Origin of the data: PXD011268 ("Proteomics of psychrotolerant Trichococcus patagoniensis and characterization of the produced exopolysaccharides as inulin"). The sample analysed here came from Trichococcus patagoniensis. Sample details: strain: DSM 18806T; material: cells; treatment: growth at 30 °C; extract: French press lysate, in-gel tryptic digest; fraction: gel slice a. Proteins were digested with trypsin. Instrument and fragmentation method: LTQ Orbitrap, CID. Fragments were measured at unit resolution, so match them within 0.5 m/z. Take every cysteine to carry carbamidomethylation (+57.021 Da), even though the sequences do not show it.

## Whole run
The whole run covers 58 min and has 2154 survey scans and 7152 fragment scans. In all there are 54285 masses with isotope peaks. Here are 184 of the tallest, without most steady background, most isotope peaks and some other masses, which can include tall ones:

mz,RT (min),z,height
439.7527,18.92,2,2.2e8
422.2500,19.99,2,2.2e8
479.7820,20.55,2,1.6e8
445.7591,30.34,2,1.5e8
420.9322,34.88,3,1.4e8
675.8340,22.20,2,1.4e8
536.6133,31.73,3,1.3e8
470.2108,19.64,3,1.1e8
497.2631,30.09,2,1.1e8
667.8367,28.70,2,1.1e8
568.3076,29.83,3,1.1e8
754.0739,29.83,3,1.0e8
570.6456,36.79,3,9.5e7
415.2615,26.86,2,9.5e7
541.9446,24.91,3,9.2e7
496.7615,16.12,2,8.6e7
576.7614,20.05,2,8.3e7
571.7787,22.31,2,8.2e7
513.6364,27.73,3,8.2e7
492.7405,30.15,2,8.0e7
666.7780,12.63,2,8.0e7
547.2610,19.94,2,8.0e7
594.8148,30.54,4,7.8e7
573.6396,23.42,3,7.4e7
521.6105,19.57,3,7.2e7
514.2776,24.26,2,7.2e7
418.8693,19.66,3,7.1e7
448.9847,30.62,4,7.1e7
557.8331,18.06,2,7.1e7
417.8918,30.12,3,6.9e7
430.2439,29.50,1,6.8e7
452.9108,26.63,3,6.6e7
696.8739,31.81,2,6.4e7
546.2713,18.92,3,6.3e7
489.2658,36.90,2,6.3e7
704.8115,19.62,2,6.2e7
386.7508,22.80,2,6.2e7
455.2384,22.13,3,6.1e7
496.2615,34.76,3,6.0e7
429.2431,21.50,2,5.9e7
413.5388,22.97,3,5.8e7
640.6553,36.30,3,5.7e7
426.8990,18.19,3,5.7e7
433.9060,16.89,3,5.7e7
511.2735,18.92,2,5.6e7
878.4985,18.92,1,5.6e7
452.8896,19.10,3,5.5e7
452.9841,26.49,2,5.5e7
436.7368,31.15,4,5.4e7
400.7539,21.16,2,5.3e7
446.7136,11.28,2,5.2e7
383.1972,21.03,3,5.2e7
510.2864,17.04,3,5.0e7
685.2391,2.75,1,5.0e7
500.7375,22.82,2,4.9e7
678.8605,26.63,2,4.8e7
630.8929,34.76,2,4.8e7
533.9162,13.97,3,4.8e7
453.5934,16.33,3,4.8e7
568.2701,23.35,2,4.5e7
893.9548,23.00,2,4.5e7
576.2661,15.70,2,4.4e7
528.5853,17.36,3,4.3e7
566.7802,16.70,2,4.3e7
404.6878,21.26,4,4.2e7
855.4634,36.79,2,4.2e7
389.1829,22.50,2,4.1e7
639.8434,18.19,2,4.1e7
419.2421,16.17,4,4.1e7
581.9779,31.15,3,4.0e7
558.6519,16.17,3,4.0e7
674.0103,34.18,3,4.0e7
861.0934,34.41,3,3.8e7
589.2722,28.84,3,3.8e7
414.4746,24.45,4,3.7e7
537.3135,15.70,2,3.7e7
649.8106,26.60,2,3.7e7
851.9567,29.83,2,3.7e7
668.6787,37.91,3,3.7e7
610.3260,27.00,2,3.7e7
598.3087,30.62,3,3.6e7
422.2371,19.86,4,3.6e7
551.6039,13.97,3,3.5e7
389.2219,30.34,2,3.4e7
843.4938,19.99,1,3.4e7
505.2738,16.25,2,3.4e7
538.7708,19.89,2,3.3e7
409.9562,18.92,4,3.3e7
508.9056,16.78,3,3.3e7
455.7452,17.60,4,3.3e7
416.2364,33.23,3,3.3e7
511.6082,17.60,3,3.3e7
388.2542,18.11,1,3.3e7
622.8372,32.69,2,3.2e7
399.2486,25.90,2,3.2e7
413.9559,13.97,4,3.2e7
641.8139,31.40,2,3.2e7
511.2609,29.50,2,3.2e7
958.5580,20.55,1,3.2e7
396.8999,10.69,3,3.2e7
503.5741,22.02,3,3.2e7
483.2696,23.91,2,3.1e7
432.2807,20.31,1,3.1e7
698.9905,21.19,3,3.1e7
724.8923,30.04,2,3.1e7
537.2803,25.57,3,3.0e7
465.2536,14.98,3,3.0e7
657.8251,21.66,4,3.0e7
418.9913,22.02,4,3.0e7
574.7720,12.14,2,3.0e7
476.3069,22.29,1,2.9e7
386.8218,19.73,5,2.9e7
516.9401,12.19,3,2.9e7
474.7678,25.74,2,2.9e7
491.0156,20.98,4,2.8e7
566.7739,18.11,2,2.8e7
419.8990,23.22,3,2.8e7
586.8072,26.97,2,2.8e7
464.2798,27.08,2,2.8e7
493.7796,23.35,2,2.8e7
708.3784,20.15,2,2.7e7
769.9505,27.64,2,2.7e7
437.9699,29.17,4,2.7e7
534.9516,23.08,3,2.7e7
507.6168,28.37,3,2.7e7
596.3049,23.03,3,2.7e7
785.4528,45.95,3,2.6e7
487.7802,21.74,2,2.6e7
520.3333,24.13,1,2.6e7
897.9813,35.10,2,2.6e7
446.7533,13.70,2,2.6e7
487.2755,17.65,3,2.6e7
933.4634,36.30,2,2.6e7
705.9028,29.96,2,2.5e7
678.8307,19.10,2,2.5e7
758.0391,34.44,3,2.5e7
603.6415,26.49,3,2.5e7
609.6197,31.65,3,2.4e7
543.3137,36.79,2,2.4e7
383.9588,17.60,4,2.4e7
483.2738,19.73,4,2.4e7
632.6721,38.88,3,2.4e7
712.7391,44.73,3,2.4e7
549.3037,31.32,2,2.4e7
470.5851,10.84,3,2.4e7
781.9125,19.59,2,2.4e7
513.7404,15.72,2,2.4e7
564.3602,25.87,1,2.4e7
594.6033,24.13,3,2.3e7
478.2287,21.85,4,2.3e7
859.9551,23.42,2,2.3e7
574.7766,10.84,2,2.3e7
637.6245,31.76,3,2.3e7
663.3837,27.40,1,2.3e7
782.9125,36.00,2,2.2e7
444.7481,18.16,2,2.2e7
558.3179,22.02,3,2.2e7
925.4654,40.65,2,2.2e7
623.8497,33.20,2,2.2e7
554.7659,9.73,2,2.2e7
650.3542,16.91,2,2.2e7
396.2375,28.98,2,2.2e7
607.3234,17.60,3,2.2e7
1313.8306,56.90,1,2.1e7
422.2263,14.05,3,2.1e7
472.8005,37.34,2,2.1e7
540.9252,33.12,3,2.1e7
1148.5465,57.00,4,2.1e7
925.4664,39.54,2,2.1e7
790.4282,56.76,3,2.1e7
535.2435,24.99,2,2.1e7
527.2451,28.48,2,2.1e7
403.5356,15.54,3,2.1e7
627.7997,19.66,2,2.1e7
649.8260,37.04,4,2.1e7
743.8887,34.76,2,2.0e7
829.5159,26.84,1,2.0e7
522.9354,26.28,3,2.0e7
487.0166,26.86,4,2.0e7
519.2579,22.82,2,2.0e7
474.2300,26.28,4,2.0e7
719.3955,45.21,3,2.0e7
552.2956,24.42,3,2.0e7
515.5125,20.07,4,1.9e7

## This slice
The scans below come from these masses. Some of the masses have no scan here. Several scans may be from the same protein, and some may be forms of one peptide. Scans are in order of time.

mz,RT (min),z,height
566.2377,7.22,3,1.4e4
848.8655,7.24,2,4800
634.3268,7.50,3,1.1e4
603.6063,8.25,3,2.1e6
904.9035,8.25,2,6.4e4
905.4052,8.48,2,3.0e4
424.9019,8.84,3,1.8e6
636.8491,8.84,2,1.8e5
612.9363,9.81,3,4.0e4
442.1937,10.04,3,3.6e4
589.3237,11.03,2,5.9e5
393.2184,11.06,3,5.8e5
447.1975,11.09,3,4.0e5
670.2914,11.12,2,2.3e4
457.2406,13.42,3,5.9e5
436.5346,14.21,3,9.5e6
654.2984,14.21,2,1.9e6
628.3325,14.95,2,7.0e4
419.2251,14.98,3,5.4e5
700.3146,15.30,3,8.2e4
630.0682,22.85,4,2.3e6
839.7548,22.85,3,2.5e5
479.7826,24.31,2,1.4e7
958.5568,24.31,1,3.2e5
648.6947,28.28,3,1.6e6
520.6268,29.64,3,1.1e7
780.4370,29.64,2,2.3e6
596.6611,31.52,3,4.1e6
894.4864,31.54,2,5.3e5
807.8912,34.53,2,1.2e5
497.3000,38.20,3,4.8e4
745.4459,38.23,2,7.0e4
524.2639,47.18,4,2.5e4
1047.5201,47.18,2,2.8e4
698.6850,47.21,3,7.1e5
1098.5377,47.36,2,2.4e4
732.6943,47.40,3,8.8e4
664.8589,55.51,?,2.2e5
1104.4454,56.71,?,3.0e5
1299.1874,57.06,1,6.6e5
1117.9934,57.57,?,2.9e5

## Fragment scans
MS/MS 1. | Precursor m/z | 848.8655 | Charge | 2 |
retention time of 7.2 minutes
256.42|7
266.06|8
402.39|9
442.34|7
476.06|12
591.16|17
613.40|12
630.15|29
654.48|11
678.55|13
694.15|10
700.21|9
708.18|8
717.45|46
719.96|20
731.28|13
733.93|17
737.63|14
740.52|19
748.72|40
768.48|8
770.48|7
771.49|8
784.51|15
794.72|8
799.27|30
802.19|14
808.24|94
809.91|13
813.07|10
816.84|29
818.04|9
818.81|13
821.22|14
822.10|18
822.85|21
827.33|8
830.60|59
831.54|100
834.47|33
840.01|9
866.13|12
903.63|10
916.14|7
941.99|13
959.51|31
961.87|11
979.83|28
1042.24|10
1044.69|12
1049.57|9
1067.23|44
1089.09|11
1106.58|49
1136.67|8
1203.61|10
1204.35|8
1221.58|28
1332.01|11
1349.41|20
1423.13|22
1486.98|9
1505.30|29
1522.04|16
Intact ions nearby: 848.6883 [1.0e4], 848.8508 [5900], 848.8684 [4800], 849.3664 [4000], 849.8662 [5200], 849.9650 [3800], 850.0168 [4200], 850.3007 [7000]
Possible identities:
* AEM(+15.99)QDM(+15.99)QNSGNGQVR, 90%
Source protein: Large ribosomal subunit assembly factor BipA (bipA, A0A2T5IRC9)
What each peak is: y(3) at 402.39, y(6) at 630.15, y(7) at 717.45, y(8) at 831.54, y(9) at 959.51, y(10) at 1106.58, y(11) at 1221.58, y(12) at 1349.41, y(13)^2+ at 748.72, b(4) at 476.06, b(5) at 591.16, b(7) at 866.13, b(9) at 1067.23, y(2)-H2O at 256.42, y(4)-NH3 at 442.34, y(6)-NH3 at 613.40, y(11)-H2O at 1203.61, precursor-H2O^2+ at 840.01

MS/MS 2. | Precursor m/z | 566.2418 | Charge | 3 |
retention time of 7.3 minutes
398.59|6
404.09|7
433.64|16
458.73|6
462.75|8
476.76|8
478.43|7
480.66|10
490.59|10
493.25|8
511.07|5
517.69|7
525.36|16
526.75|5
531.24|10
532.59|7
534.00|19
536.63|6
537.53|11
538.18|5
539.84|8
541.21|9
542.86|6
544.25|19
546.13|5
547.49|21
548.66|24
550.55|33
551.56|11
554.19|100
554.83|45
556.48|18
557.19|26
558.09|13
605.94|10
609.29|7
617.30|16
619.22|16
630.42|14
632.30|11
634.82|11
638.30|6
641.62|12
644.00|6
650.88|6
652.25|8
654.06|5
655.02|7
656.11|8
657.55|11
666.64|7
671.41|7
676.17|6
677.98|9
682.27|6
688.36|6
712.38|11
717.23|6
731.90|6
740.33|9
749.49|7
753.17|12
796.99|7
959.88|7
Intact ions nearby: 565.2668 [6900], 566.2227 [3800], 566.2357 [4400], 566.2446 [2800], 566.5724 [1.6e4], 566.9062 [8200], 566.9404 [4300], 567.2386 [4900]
Possible identities:
* AEM(+15.99)QDM(+15.99)QNSGNGQVR, 90%
Source protein: Large ribosomal subunit assembly factor BipA (bipA, A0A2T5IRC9)
What each peak is: y(6) at 630.42, y(7) at 717.23, y(9)^2+ at 480.66, y(10)^2+ at 554.19, b(7)^2+ at 433.64, b(8)^2+ at 490.59, b(13)^2+ at 712.38, b(9)-H2O^2+ at 525.36

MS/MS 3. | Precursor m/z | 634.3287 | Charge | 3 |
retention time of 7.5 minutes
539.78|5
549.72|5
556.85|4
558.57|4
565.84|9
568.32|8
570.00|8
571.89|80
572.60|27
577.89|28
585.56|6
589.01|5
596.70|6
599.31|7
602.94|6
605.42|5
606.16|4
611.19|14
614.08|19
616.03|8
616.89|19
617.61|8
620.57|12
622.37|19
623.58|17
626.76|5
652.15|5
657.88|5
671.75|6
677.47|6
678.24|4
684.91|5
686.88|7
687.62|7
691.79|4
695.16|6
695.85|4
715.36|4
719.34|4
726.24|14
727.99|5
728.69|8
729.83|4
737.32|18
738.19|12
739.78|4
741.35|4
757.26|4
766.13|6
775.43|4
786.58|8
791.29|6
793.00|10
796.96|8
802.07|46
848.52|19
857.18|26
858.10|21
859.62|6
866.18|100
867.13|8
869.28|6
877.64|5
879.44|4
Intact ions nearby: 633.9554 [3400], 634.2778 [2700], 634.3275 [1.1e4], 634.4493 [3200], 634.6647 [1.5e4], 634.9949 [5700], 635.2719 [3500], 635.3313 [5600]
Possible identities:
* AVQETEQNEKNKNLQK, 75%
Source protein: Chromosome partition protein Smc (smc, A0A2T5IAD7), if the peptide is right
What each peak is: y(10)^2+ at 622.37, y(12)^2+ at 737.32, y(13)^2+ at 802.07, y(14)^2+ at 866.18, y(14)^3+ at 577.89

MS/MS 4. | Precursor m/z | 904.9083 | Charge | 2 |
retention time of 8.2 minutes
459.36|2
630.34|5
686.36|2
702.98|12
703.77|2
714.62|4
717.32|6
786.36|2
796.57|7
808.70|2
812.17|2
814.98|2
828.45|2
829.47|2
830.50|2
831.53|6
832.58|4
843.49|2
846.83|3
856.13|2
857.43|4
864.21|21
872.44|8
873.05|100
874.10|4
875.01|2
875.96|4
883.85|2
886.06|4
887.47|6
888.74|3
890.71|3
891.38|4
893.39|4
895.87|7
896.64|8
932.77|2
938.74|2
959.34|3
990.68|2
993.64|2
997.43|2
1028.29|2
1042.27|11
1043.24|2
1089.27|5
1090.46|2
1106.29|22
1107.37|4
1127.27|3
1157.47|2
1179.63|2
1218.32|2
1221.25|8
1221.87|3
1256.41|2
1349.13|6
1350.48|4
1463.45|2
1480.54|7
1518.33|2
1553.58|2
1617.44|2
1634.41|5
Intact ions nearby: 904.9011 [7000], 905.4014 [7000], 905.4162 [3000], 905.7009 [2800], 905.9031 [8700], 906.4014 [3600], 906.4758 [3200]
Compared with scan 1, this peptide measures about 112.09 Da heavier. Shared peaks include that scan's y(6), y(7), y(9), y(10) and y(11). Shifted by that mass: that scan's b(5) to 702.98 (b(6) here).
Possible identities:
* KAEMQDM(+15.99)QNSGNGQVR, 99%
Source protein: Large ribosomal subunit assembly factor BipA (bipA, A0A2T5IRC9)
What each peak is: y(6) at 630.34, y(7) at 717.32, y(9) at 959.34, y(10) at 1106.29, y(11) at 1221.25, y(13) at 1480.54, b(6) at 702.98, b(12) at 1350.48, b(15) at 1634.41, y(10)-NH3 at 1089.27, b(11)-H2O at 1218.32, b(15)-NH3 at 1617.44, precursor-H2O^2+ at 895.87, y(10)-NH3 13C at 1090.46, y(10) 13C at 1107.37

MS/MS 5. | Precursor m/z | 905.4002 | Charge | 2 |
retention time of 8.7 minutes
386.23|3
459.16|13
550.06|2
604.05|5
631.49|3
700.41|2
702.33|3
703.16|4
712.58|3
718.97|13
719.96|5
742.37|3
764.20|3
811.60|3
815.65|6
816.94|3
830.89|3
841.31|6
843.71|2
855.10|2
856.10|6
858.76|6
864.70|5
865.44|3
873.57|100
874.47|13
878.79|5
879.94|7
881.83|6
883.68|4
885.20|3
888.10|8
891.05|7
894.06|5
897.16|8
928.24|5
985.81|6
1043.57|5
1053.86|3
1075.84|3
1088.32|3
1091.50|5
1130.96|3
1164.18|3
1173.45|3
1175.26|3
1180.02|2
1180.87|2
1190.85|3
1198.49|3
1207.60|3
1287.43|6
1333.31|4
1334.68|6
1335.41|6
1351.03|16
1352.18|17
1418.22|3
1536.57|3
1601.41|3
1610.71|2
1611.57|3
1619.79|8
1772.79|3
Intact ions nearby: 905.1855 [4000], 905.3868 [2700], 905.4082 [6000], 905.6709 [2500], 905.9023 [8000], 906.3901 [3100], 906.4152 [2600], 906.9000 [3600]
Possible identities:
* KAEM(+15.99)QDMQNSGN(+0.98)GQVR, 95%
Source protein: Large ribosomal subunit assembly factor BipA (bipA, A0A2T5IRC9)
What each peak is: y(10) at 1091.50, y(14) at 1610.71, y(15)^2+ at 841.31, b(6) at 718.97, b(14) at 1536.57, b(6)-NH3 at 702.33, b(12)-H2O at 1333.31, y(4) or b(4)-NH3 at 459.16, b(6) 13C at 719.96, y(14) 13C at 1611.57

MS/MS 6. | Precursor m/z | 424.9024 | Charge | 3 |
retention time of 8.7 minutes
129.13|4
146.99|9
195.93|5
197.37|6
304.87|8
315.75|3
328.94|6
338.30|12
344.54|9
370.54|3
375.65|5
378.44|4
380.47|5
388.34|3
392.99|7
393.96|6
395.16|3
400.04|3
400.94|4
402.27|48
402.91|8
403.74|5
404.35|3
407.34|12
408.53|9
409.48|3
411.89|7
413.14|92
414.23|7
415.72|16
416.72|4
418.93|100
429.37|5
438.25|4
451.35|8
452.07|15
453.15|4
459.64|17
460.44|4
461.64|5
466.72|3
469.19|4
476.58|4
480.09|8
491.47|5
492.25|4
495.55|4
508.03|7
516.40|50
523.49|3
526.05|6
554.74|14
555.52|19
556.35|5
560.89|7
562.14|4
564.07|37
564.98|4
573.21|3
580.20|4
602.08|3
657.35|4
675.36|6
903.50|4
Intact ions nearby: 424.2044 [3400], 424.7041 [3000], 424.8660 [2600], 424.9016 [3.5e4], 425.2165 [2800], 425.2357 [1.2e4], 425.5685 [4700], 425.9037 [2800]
Possible identities:
* QILDKNEREK, 99%
Source protein: Large ribosomal subunit assembly factor BipA (bipA, A0A2T5IRC9)
What each peak is: y(1) at 146.99, y(5) at 675.36, y(6)^2+ at 402.27, y(7)^2+ at 459.64, y(8)^2+ at 516.40, y(8)^3+ at 344.54, b(9)^2+ at 564.07, b(4)-H2O at 452.07, b(9)-H2O^2+ at 554.74, y(5)^2+ or b(3)-NH3 at 338.30, precursor-H2O^3+ at 418.93

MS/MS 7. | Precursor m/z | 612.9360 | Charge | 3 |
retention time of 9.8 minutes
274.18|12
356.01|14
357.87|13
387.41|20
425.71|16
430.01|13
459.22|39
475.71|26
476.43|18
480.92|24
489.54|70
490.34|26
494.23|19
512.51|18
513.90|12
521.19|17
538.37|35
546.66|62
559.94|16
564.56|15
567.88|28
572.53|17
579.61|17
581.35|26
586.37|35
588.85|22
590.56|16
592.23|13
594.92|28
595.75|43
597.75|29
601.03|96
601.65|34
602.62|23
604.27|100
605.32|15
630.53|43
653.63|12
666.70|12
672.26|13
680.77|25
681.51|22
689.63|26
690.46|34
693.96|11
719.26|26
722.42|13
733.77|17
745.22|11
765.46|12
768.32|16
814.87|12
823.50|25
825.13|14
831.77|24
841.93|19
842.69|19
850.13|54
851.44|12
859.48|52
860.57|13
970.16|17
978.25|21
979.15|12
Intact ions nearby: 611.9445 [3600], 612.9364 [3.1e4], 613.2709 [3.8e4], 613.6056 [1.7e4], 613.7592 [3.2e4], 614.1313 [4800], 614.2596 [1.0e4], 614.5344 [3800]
Possible identities:
* KAEM(+15.99)QDMQNS(+27.99)GNGQVR, 75%
* KAEMQDM(+15.99)QNS(+27.99)GNGQVR, 10%
The peaks do not settle the modification site.
Source protein: Large ribosomal subunit assembly factor BipA (bipA, A0A2T5IRC9)
What each peak is (top candidate): y(2) at 274.18, y(4) at 459.22, y(6) at 630.53, y(7) at 745.22, y(8) at 859.48, y(9)^2+ at 494.23, y(10)^2+ at 559.94, y(12)^2+ at 681.51, b(6) at 719.26, b(7) at 850.13, b(7)^2+ at 425.71, b(8) at 978.25, b(8)^2+ at 489.54, b(9)^2+ at 546.66, b(15)^2+ at 831.77, b(5) or b(10)^2+ at 604.27, y(8) 13C at 860.57, b(8) 13C at 979.15

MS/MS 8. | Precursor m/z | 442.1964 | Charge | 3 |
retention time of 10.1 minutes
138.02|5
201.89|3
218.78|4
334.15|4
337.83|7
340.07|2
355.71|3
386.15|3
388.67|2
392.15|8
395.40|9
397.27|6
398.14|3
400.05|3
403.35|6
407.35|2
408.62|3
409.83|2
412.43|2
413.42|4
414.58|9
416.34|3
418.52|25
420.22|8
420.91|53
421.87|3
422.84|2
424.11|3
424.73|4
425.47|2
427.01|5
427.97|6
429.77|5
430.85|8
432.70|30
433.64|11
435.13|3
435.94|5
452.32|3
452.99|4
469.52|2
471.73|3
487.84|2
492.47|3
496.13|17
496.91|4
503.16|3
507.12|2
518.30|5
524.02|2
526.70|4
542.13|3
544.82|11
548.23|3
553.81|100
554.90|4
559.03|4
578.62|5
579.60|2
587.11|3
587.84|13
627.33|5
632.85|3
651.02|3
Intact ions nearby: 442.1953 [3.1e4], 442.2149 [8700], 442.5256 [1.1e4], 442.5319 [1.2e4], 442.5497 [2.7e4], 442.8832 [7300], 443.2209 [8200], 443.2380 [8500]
Possible identities:
* AM(+15.99)DSN(+0.98)DLEKER, 95%
Source protein: Large ribosomal subunit assembly factor BipA (bipA, A0A2T5IRC9)
What each peak is: y(6)^2+ at 395.40, y(8)^2+ at 496.13, y(9)^2+ at 553.81, y(10)^3+ at 418.52, b(3) at 334.15, b(4) at 420.91, y(9)-H2O^2+ at 544.82, b(4) 13C at 421.87

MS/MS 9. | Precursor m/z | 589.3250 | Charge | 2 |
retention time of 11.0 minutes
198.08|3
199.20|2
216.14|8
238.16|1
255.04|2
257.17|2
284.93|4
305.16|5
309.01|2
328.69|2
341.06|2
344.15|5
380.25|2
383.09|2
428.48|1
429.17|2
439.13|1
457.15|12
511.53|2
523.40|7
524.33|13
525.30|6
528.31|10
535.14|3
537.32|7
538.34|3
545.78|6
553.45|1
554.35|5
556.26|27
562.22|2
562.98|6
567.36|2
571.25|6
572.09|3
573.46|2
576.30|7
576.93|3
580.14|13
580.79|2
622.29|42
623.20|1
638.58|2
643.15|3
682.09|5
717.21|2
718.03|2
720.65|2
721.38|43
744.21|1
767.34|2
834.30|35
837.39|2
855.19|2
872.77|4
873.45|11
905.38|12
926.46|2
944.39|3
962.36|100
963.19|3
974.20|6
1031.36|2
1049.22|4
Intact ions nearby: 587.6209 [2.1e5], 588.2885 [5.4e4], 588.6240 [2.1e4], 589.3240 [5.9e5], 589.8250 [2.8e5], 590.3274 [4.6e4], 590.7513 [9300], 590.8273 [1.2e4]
Possible identities:
* SKGALVSTETGK, 99%
Source protein: Large ribosomal subunit assembly factor BipA (bipA, A0A2T5IRC9)
What each peak is: y(3) at 305.16, y(5) at 535.14, y(6) at 622.29, y(7) at 721.38, y(8) at 834.30, y(9) at 905.38, y(10) at 962.36, y(11)^2+ at 545.78, b(2) at 216.14, b(4) at 344.15, b(5) at 457.15, b(6) at 556.26, b(7) at 643.15, b(9) at 873.45, b(11) at 1031.36, y(10)-H2O at 944.39, b(2)-H2O at 198.08, a(6) at 528.31, precursor-H2O^2+ at 580.14, y(6) 13C at 623.20, y(10) 13C at 963.19

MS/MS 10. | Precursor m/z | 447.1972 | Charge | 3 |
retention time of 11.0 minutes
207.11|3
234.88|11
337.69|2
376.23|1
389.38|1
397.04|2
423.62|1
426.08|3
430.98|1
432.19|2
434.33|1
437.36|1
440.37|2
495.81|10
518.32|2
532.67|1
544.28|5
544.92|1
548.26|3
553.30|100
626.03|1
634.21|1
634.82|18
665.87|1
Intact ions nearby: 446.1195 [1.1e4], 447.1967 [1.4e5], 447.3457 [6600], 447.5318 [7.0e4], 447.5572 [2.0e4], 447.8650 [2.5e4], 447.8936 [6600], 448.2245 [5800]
Possible identities:
* AM(+31.99)DSNDLEKER, 90%
Source protein: Large ribosomal subunit assembly factor BipA (bipA, A0A2T5IRC9)
What each peak is: y(3) at 432.19, y(8)^2+ at 495.81, y(9)^2+ at 553.30, y(10)^2+ at 634.82, b(2) at 234.88, a(2) at 207.11

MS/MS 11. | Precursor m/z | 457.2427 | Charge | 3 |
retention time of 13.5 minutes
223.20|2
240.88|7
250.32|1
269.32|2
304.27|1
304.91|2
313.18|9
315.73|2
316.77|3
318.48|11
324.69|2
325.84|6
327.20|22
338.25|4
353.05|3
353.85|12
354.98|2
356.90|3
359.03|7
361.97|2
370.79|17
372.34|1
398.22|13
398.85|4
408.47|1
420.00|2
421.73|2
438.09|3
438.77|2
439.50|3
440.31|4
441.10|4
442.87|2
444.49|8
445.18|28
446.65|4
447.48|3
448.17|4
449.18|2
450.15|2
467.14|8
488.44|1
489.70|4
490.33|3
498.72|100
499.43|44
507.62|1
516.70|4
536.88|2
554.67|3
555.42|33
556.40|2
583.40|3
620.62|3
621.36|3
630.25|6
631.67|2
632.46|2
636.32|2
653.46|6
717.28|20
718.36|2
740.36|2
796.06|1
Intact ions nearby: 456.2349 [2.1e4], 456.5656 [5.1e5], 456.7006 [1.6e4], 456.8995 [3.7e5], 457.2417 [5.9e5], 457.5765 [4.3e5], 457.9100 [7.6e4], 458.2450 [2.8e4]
Possible identities:
* KKAEPVSYEYR, 99%
Source protein: Peptidoglycan/xylan/chitin deacetylase (PgdA/CDA1 family) (C8U37_10888, A0A2T5IL22)
What each peak is: y(2) at 338.25, y(3) at 467.14, y(4) at 630.25, y(5) at 717.28, y(10)^2+ at 621.36, b(6) at 653.46, b(6)^2+ at 327.20, b(7) at 740.36, b(7)^2+ at 370.79, b(9)^2+ at 516.70, y(5) 13C at 718.36

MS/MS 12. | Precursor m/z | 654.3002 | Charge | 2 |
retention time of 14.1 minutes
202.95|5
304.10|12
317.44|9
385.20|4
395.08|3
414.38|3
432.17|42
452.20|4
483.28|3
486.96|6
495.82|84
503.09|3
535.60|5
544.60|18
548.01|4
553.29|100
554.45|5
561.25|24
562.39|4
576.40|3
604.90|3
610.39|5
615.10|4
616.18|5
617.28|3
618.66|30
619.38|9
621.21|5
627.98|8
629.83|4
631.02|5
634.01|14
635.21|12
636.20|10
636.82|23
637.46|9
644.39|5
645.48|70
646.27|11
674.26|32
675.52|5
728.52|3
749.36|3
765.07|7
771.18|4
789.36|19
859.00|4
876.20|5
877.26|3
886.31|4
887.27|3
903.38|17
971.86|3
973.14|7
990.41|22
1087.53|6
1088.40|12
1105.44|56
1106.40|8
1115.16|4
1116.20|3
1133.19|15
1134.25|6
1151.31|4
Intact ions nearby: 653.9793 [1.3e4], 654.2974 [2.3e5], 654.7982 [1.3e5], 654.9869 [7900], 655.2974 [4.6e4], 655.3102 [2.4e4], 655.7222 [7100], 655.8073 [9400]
Relative to scan 10, the neutral mass is about 31.98 Da lighter. Recurring here: that scan's y(3), y(8)^2+ and y(9)^2+. Moved by the same mass, divided by the ion's charge: scan 10's b(2) to 202.95, y(10)^2+ to 618.66.
Possible identities:
* AMDSNDLEKER, 99%
Source protein: Large ribosomal subunit assembly factor BipA (bipA, A0A2T5IRC9)
What each peak is: y(2) at 304.10, y(3) at 432.17, y(4) at 561.25, y(5) at 674.26, y(6) at 789.36, y(7) at 903.38, y(7)^2+ at 452.20, y(8) at 990.41, y(8)^2+ at 495.82, y(9) at 1105.44, y(9)^2+ at 553.29, y(10)^2+ at 618.66, b(2) at 202.95, b(6) at 634.01, b(8) at 876.20, y(7)-NH3 at 886.31, y(9)-H2O at 1087.53, y(9)-NH3 at 1088.40, b(6)-H2O at 616.18, precursor-H2O^2+ at 645.48, y(4) 13C at 562.39, b(8) 13C at 877.26, y(9) 13C at 1106.40

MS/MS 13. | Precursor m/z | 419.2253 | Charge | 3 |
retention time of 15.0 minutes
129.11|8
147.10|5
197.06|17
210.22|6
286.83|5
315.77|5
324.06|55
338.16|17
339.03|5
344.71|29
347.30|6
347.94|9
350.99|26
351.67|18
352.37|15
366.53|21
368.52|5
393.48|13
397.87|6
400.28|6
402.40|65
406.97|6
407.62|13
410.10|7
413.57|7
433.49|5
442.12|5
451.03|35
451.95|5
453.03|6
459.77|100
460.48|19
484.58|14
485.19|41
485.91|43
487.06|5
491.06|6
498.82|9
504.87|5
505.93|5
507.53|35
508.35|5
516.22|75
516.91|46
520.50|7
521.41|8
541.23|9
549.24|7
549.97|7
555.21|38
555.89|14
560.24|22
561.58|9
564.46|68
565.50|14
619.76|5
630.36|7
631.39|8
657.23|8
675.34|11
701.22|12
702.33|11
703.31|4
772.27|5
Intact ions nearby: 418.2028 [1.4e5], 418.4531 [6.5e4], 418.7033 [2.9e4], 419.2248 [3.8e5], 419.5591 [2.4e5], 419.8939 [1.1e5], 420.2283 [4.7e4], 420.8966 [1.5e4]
Compared with scan 6, this peptide measures about 17.03 Da lighter. Shared peaks include that scan's y(1), y(5), y(6)^2+, y(7)^2+, y(8)^2+ and y(8)^3+. Moved by the same mass, divided by the ion's charge: scan 6's b(9)^2+ to 555.21.
Possible identities:
* (-17.03)-QILDKNEREK, 99%
Source protein: Large ribosomal subunit assembly factor BipA (bipA, A0A2T5IRC9)
What each peak is: y(1) at 147.10, y(5) at 675.34, y(6)^2+ at 402.40, y(7)^2+ at 459.77, y(8)^2+ at 516.22, y(8)^3+ at 344.71, b(9)^2+ at 555.21, y(1)-H2O at 129.11, a(2) at 197.06, b(3) or y(5)^2+ at 338.16

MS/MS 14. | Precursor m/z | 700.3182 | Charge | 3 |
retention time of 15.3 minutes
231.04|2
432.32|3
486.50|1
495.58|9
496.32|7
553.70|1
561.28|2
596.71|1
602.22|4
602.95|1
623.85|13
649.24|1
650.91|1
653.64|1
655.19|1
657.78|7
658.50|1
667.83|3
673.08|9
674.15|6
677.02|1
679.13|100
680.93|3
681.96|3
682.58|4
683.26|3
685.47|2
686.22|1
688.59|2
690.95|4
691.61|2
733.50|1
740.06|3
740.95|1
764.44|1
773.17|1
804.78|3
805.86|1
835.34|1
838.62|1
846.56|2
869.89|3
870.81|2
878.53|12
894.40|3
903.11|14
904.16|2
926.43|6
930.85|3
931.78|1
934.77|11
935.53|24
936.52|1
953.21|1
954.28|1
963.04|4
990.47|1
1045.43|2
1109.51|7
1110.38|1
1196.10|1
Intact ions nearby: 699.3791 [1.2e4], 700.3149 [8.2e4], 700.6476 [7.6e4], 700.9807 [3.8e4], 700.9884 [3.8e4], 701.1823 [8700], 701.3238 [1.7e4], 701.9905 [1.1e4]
Against scan 12, the neutral mass is about 791.35 Da heavier. Recurring here: that scan's y(3), y(7) and y(8)^2+.
Possible identities:
* TELM(+15.99)ERAM(+15.99)DSNDLEKER, 99%
Source protein: Large ribosomal subunit assembly factor BipA (bipA, A0A2T5IRC9)
What each peak is: y(3) at 432.32, y(7) at 903.11, y(8)^2+ at 495.58, y(13)^2+ at 804.78, y(14)^2+ at 878.53, y(15)^2+ at 934.77, y(15)^3+ at 623.85, b(2) at 231.04, b(9) at 1109.51, b(16)^2+ at 963.04, b(5)-H2O at 602.22, y(7) 13C at 904.16, b(9) 13C at 1110.38

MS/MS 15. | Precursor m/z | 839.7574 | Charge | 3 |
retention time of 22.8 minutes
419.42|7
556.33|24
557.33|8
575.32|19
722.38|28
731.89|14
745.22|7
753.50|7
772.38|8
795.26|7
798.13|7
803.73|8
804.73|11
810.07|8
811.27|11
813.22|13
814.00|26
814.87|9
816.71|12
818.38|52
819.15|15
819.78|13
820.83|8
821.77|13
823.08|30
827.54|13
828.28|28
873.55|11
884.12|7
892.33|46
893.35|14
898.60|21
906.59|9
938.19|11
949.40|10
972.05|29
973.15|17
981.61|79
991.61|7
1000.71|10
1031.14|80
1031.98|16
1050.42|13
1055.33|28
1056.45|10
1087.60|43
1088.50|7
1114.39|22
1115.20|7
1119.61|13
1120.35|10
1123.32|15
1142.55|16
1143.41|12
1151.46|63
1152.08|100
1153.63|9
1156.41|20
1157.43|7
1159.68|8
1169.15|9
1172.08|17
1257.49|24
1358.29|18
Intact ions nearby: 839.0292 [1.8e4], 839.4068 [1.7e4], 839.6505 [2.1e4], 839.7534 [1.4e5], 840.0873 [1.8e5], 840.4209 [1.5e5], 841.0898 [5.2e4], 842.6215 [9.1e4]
Possible identities:
* SKGALVSTETGKTTTYGIM(+15.99)GVEDR, 99%
Source protein: Large ribosomal subunit assembly factor BipA (bipA, A0A2T5IRC9)
What each peak is: y(5) at 575.32, y(6) at 722.38, y(8) at 892.33, y(9) at 1055.33, y(10) at 1156.41, y(11) at 1257.49, y(14)^2+ at 772.38, y(15)^2+ at 823.08, y(17)^2+ at 938.19, y(18)^2+ at 981.61, y(19)^2+ at 1031.14, y(20)^2+ at 1087.60, y(21)^2+ at 1123.32, y(22)^2+ at 1151.46, b(6) at 556.33, b(9) at 873.55, b(12) at 1159.68, b(15)^2+ at 731.89, b(16)^2+ at 813.22, b(18)^2+ at 898.60, b(19)^2+ at 972.05, b(20)^2+ at 1000.71, b(21)^2+ at 1050.42, b(23)^2+ at 1172.08, y(7)-NH3 at 818.38, b(20)-H2O^2+ at 991.61, b(6) 13C at 557.33, y(8) 13C at 893.35, y(9) 13C at 1056.45, y(10) 13C at 1157.43

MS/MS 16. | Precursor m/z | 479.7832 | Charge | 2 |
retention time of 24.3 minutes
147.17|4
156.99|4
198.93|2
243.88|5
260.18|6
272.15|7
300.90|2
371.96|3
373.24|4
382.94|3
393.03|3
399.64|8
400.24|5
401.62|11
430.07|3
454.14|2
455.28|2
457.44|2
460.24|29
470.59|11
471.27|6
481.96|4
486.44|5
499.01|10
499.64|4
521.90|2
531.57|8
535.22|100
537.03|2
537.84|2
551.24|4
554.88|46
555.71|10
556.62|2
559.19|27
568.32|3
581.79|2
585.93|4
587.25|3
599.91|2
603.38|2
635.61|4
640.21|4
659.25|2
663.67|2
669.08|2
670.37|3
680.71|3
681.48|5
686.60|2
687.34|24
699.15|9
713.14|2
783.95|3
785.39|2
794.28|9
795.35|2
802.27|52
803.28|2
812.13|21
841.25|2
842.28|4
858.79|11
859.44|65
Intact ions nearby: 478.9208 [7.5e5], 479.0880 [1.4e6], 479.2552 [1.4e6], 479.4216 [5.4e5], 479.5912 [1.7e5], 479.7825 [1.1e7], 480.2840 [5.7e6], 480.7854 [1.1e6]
Possible identities:
* VGDQVSLLK, 99%
Source protein: Large ribosomal subunit assembly factor BipA (bipA, A0A2T5IRC9)
What each peak is: y(1) at 147.17, y(2) at 260.18, y(3) at 373.24, y(4) at 460.24, y(5) at 559.19, y(6) at 687.34, y(7) at 802.27, y(7)^2+ at 401.62, y(8) at 859.44, b(2) at 156.99, b(3) at 272.15, b(4) at 400.24, b(5) at 499.01, b(7) at 699.15, b(8) at 812.13, y(6)-NH3 at 670.37, y(7)-NH3 at 785.39, y(8)-NH3 at 842.28, b(6)-H2O at 568.32, b(8)-H2O at 794.28, precursor-H2O^2+ at 470.59, y(7) 13C at 803.28

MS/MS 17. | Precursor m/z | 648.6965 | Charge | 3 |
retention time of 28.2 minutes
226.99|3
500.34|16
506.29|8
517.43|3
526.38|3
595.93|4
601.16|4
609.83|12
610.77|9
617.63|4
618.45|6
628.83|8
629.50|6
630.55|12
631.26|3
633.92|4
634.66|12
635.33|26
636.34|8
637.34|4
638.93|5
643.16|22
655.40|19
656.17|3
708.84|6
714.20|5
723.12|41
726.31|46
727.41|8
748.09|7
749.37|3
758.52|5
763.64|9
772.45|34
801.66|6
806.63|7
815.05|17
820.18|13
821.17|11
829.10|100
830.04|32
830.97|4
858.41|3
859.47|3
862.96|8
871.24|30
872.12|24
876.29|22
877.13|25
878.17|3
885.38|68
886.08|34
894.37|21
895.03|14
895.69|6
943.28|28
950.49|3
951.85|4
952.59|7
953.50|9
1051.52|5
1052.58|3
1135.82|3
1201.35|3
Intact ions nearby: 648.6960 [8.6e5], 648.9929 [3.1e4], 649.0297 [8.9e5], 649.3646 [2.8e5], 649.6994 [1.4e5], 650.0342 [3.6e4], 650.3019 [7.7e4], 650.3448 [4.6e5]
Possible identities:
* REGYELQVSRPEVIIR, 99%
Source protein: Large ribosomal subunit assembly factor BipA (bipA, A0A2T5IRC9)
What each peak is: y(4) at 500.34, y(5) at 629.50, y(6) at 726.31, y(11)^2+ at 655.40, y(13)^2+ at 801.66, y(15)^2+ at 894.37, b(4) at 506.29, b(5) at 635.33, b(7) at 876.29, b(10)^2+ at 609.83, b(12)^2+ at 723.12, b(13)^2+ at 772.45, b(14)^2+ at 829.10, b(15)^2+ at 885.38, b(7)-H2O at 858.41, b(5) 13C at 636.34, y(6) 13C at 727.41

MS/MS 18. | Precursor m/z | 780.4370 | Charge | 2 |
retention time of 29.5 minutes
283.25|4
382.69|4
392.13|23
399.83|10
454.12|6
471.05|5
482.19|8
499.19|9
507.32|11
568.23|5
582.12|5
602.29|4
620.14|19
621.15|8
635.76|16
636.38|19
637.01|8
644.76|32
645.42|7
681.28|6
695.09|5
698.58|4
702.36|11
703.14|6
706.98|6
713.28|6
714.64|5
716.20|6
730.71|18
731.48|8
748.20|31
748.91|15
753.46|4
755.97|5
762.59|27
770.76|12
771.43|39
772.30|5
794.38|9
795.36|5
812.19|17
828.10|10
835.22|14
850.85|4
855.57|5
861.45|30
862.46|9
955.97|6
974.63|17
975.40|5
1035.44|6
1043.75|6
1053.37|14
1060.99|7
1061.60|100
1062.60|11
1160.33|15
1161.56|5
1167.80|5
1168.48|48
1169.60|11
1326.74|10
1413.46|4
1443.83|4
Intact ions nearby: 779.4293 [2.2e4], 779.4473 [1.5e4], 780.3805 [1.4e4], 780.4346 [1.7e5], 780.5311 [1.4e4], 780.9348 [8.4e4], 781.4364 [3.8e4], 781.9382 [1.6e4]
Relative to scan 16, the neutral mass is about 601.31 Da heavier. The peaks in common include that scan's b(4), b(5) and b(8). Moved by the same mass: scan 16's y(1) to 748.20 (y(7) here), y(2) to 861.45 (y(8) here), y(3) to 974.63 (y(9) here), y(4) to 1061.60 (y(10) here), y(5) to 1160.33 (y(11) here).
Possible identities:
* VGDQVSLLKLDGTSK, 99%
Source protein: Large ribosomal subunit assembly factor BipA (bipA, A0A2T5IRC9)
What each peak is: y(4) at 392.13, y(5) at 507.32, y(6) at 620.14, y(7) at 748.20, y(8) at 861.45, y(9) at 974.63, y(10) at 1061.60, y(11) at 1160.33, y(12)^2+ at 644.76, y(13)^2+ at 702.36, y(14)^2+ at 730.71, b(4) at 399.83, b(5) at 499.19, b(8) at 812.19, b(10) at 1053.37, b(11) at 1168.48, b(13) at 1326.74, b(14) at 1413.46, y(6)-H2O at 602.29, y(12)-H2O^2+ at 635.76, b(5)-NH3 at 482.19, b(6)-H2O at 568.23, b(7)-H2O at 681.28, b(8)-H2O at 794.38, b(10)-H2O at 1035.44, a(5) at 471.05, precursor-H2O^2+ at 771.43, y(6) 13C at 621.15, y(8) 13C at 862.46, y(10) 13C at 1062.60, b(11) 13C at 1169.60

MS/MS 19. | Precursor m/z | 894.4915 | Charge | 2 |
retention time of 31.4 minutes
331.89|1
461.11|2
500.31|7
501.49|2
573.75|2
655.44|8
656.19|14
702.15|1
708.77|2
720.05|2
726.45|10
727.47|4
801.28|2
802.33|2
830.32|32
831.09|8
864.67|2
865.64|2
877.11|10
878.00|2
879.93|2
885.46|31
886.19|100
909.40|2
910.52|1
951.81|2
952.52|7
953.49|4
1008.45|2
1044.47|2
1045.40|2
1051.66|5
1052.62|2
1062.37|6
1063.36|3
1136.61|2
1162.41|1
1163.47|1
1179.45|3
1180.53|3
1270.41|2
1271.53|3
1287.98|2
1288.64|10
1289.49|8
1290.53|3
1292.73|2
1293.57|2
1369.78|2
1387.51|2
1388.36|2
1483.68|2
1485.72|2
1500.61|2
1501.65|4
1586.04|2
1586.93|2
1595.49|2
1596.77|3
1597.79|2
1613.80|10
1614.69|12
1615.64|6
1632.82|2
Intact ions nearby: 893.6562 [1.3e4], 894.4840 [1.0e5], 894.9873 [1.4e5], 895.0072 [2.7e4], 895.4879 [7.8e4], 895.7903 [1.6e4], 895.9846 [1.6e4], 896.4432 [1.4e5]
Against scan 17, this peptide measures about 156.10 Da lighter. Shared peaks include scan 17's y(4), y(6) and y(11)^2+.
Possible identities:
* EGYELQVSRPEVIIR, 99%
Source protein: Large ribosomal subunit assembly factor BipA (bipA, A0A2T5IRC9)
What each peak is: y(4) at 500.31, y(6) at 726.45, y(11)^2+ at 655.44, y(12)^2+ at 720.05, y(14)^2+ at 830.32, b(9) at 1062.37, b(11) at 1288.64, b(13) at 1500.61, b(14) at 1613.80, y(7)-NH3 at 865.64, y(8)-NH3 at 952.52, y(9)-NH3 at 1051.66, y(11)-NH3 at 1292.73, b(4)-H2O at 461.11, b(9)-H2O at 1044.47, b(11)-NH3 at 1271.53, b(13)-NH3 at 1483.68, b(14)-NH3 at 1596.77, precursor-H2O^2+ at 885.46, y(4) 13C at 501.49, y(6) 13C at 727.47, y(8)-NH3 13C at 953.49, y(9)-NH3 13C at 1052.62, b(9) 13C at 1063.36, b(11) 13C at 1289.49, y(11)-NH3 13C at 1293.57, b(14)-NH3 13C at 1597.79, b(14) 13C at 1614.69

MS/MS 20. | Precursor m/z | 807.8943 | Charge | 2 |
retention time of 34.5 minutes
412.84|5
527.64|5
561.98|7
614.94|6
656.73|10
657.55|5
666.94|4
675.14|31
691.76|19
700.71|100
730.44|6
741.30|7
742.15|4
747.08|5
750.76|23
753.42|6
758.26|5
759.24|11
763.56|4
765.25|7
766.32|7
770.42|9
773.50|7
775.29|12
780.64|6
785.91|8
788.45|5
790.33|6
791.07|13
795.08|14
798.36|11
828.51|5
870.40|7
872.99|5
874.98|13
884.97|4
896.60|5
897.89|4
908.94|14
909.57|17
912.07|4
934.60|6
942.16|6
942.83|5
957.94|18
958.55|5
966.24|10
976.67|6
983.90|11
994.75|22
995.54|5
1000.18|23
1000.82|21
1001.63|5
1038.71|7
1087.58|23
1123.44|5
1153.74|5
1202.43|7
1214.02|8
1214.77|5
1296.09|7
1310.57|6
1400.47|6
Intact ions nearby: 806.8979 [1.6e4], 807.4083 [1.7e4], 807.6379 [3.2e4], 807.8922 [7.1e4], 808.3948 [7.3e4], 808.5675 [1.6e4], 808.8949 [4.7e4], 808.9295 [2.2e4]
Possible identities:
* VDPTDSPDAWIVSGR, 99%
Source protein: Large ribosomal subunit assembly factor BipA (bipA, A0A2T5IRC9)
What each peak is: y(7) at 788.45, y(9) at 1000.82, y(10) at 1087.58, y(13)^2+ at 700.71, y(7)-H2O at 770.42, a(9) at 870.40, y(9) 13C at 1001.63

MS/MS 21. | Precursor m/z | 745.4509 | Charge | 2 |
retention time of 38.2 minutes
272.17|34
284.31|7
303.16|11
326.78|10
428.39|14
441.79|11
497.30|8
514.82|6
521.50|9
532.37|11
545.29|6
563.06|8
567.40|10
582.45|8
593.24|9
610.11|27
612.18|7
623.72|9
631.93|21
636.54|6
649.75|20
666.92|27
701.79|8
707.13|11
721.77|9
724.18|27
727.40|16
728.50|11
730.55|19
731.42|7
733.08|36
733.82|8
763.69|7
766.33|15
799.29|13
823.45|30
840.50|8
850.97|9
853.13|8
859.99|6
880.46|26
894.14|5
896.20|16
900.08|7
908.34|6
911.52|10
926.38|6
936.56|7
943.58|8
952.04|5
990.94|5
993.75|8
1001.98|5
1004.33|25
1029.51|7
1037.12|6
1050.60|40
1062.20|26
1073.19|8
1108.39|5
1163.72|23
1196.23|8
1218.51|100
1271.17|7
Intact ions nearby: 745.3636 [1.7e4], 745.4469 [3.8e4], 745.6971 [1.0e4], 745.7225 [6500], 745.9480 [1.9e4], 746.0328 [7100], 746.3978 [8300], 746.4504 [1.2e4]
Possible identities:
* NIVIGLGGPIQGVPR, 99%
Source protein: Formate--tetrahydrofolate ligase (fhs, A0A2T5IKT3)
What each peak is: y(2) at 272.17, y(4) at 428.39, y(7) at 766.33, y(8) at 823.45, y(9) at 880.46, y(11) at 1050.60, y(12) at 1163.72, y(13)^2+ at 631.93, b(5) at 497.30, b(6) at 610.11, b(8) at 724.18, b(13) at 1218.51, b(6)-NH3 at 593.24

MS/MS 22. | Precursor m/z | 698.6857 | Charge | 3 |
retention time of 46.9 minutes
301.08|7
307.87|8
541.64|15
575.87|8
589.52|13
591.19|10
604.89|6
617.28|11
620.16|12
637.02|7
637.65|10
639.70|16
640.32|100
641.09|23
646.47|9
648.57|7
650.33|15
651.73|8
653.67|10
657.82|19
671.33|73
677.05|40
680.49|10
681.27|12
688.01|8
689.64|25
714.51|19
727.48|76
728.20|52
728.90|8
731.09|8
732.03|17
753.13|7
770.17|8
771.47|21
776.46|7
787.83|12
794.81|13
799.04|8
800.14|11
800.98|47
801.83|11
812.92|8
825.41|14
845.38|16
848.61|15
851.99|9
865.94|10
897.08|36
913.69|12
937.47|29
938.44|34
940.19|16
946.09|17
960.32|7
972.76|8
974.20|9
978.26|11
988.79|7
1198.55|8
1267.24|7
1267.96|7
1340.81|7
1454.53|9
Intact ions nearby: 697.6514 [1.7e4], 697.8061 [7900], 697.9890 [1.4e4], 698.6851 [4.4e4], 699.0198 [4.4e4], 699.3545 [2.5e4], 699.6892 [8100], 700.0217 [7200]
Possible identities:
* GYGIMAHTFEAYLPELPGK, 99%
Source protein: Large ribosomal subunit assembly factor BipA (bipA, A0A2T5IRC9)
What each peak is: y(3) at 301.08, y(6) at 640.32, b(9) at 978.26, b(12)^2+ at 671.33, b(13) at 1454.53, b(13)^2+ at 727.48, b(14)^2+ at 776.46, b(16)^2+ at 897.08, b(17)^2+ at 946.09, b(9)-H2O at 960.32

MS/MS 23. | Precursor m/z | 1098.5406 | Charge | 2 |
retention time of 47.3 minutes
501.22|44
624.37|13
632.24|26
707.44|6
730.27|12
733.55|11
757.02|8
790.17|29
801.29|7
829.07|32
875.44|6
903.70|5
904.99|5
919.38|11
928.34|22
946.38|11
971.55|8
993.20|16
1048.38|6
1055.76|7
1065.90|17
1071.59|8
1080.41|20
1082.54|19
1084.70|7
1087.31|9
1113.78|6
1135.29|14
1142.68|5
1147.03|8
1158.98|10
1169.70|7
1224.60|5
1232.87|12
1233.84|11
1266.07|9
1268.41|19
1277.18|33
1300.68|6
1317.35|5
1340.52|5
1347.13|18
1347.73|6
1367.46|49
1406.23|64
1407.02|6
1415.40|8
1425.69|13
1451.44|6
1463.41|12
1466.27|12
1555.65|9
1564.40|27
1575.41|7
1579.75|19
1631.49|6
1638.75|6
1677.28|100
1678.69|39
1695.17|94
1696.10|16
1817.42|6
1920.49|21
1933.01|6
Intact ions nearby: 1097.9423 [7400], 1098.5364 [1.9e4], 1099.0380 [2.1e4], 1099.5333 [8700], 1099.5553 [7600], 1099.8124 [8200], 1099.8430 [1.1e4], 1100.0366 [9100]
Possible identities:
* M(+15.99)VDGVVLVVDAYEGTMPQTR, 99%
Source protein: Large ribosomal subunit assembly factor BipA (bipA, A0A2T5IRC9)
What each peak is: y(4) at 501.22, y(5) at 632.24, y(7) at 790.17, y(8) at 919.38, y(9) at 1082.54, y(11) at 1268.41, y(12) at 1367.46, y(13) at 1466.27, y(14) at 1579.75, y(15) at 1678.69, b(7) at 730.27, b(8) at 829.07, b(9) at 928.34, b(13) at 1406.23, b(14) at 1463.41, b(15) at 1564.40, y(10)-H2O at 1135.29, a(8) at 801.29, y(13)^2+ or y(6) at 733.55

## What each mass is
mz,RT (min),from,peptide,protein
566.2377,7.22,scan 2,AEM(+15.99)QDM(+15.99)QNSGNGQVR,bipA
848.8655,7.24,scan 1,AEM(+15.99)QDM(+15.99)QNSGNGQVR,bipA
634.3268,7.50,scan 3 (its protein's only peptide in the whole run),AVQETEQNEKNKNLQK (uncertain),"smc, if the peptide is right (rests on one peptide)"
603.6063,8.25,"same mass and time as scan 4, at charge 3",KAEMQDM(+15.99)QNSGNGQVR,bipA
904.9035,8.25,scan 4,KAEMQDM(+15.99)QNSGNGQVR,bipA
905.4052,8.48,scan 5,KAEM(+15.99)QDMQNSGN(+0.98)GQVR,bipA
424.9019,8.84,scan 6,QILDKNEREK,bipA
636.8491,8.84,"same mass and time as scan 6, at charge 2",QILDKNEREK,bipA
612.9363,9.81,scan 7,KAEM(+15.99)QDMQNS(+27.99)GNGQVR (site uncertain),bipA
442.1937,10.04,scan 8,AM(+15.99)DSN(+0.98)DLEKER,bipA
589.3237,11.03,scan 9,SKGALVSTETGK,bipA
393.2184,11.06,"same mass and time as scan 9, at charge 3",SKGALVSTETGK,bipA
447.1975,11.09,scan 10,AM(+31.99)DSNDLEKER,bipA
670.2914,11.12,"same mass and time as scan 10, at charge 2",AM(+31.99)DSNDLEKER,bipA
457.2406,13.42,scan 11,KKAEPVSYEYR,Peptidoglycan/xylan/chitin deacetylase (PgdA/CDA1 family) (A0A2T5IL22)
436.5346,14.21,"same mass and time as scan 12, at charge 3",AMDSNDLEKER,bipA
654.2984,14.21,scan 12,AMDSNDLEKER,bipA
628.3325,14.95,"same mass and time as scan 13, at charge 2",(-17.03)-QILDKNEREK,bipA
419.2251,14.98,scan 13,(-17.03)-QILDKNEREK,bipA
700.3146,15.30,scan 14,TELM(+15.99)ERAM(+15.99)DSNDLEKER,bipA
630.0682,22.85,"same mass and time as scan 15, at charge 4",SKGALVSTETGKTTTYGIM(+15.99)GVEDR,bipA
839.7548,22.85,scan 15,SKGALVSTETGKTTTYGIM(+15.99)GVEDR,bipA
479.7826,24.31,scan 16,VGDQVSLLK,bipA
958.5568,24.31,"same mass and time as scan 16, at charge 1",VGDQVSLLK,bipA
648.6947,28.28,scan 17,REGYELQVSRPEVIIR,bipA
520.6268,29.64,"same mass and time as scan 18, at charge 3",VGDQVSLLKLDGTSK,bipA
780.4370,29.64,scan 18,VGDQVSLLKLDGTSK,bipA
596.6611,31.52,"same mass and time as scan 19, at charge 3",EGYELQVSRPEVIIR,bipA
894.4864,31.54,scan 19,EGYELQVSRPEVIIR,bipA
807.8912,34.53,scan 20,VDPTDSPDAWIVSGR,bipA
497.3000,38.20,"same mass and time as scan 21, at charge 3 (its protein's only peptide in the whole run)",NIVIGLGGPIQGVPR,fhs (rests on one peptide)
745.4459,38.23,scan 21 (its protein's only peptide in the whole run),NIVIGLGGPIQGVPR,fhs (rests on one peptide)
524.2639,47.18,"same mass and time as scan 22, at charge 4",GYGIMAHTFEAYLPELPGK,bipA
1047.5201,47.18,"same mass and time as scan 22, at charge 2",GYGIMAHTFEAYLPELPGK,bipA
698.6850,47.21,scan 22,GYGIMAHTFEAYLPELPGK,bipA
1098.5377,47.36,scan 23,M(+15.99)VDGVVLVVDAYEGTMPQTR,bipA
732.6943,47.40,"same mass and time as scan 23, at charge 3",M(+15.99)VDGVVLVVDAYEGTMPQTR,bipA
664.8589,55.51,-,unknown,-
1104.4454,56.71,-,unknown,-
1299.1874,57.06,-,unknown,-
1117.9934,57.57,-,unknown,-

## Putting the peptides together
- Scans 1, 2, 4, 5, 6, 7, 8, 9, 10, 12, 13, 14, 15, 16, 17, 18, 19, 20, 22 and 23: 14 peptides of Large ribosomal subunit assembly factor BipA (bipA, A0A2T5IRC9). These scans cover residues 38-54, 93-112, 237-251, 351-365, 379-394, 427-442, 465-483, 488-511 and 594-603 of its 612 residues.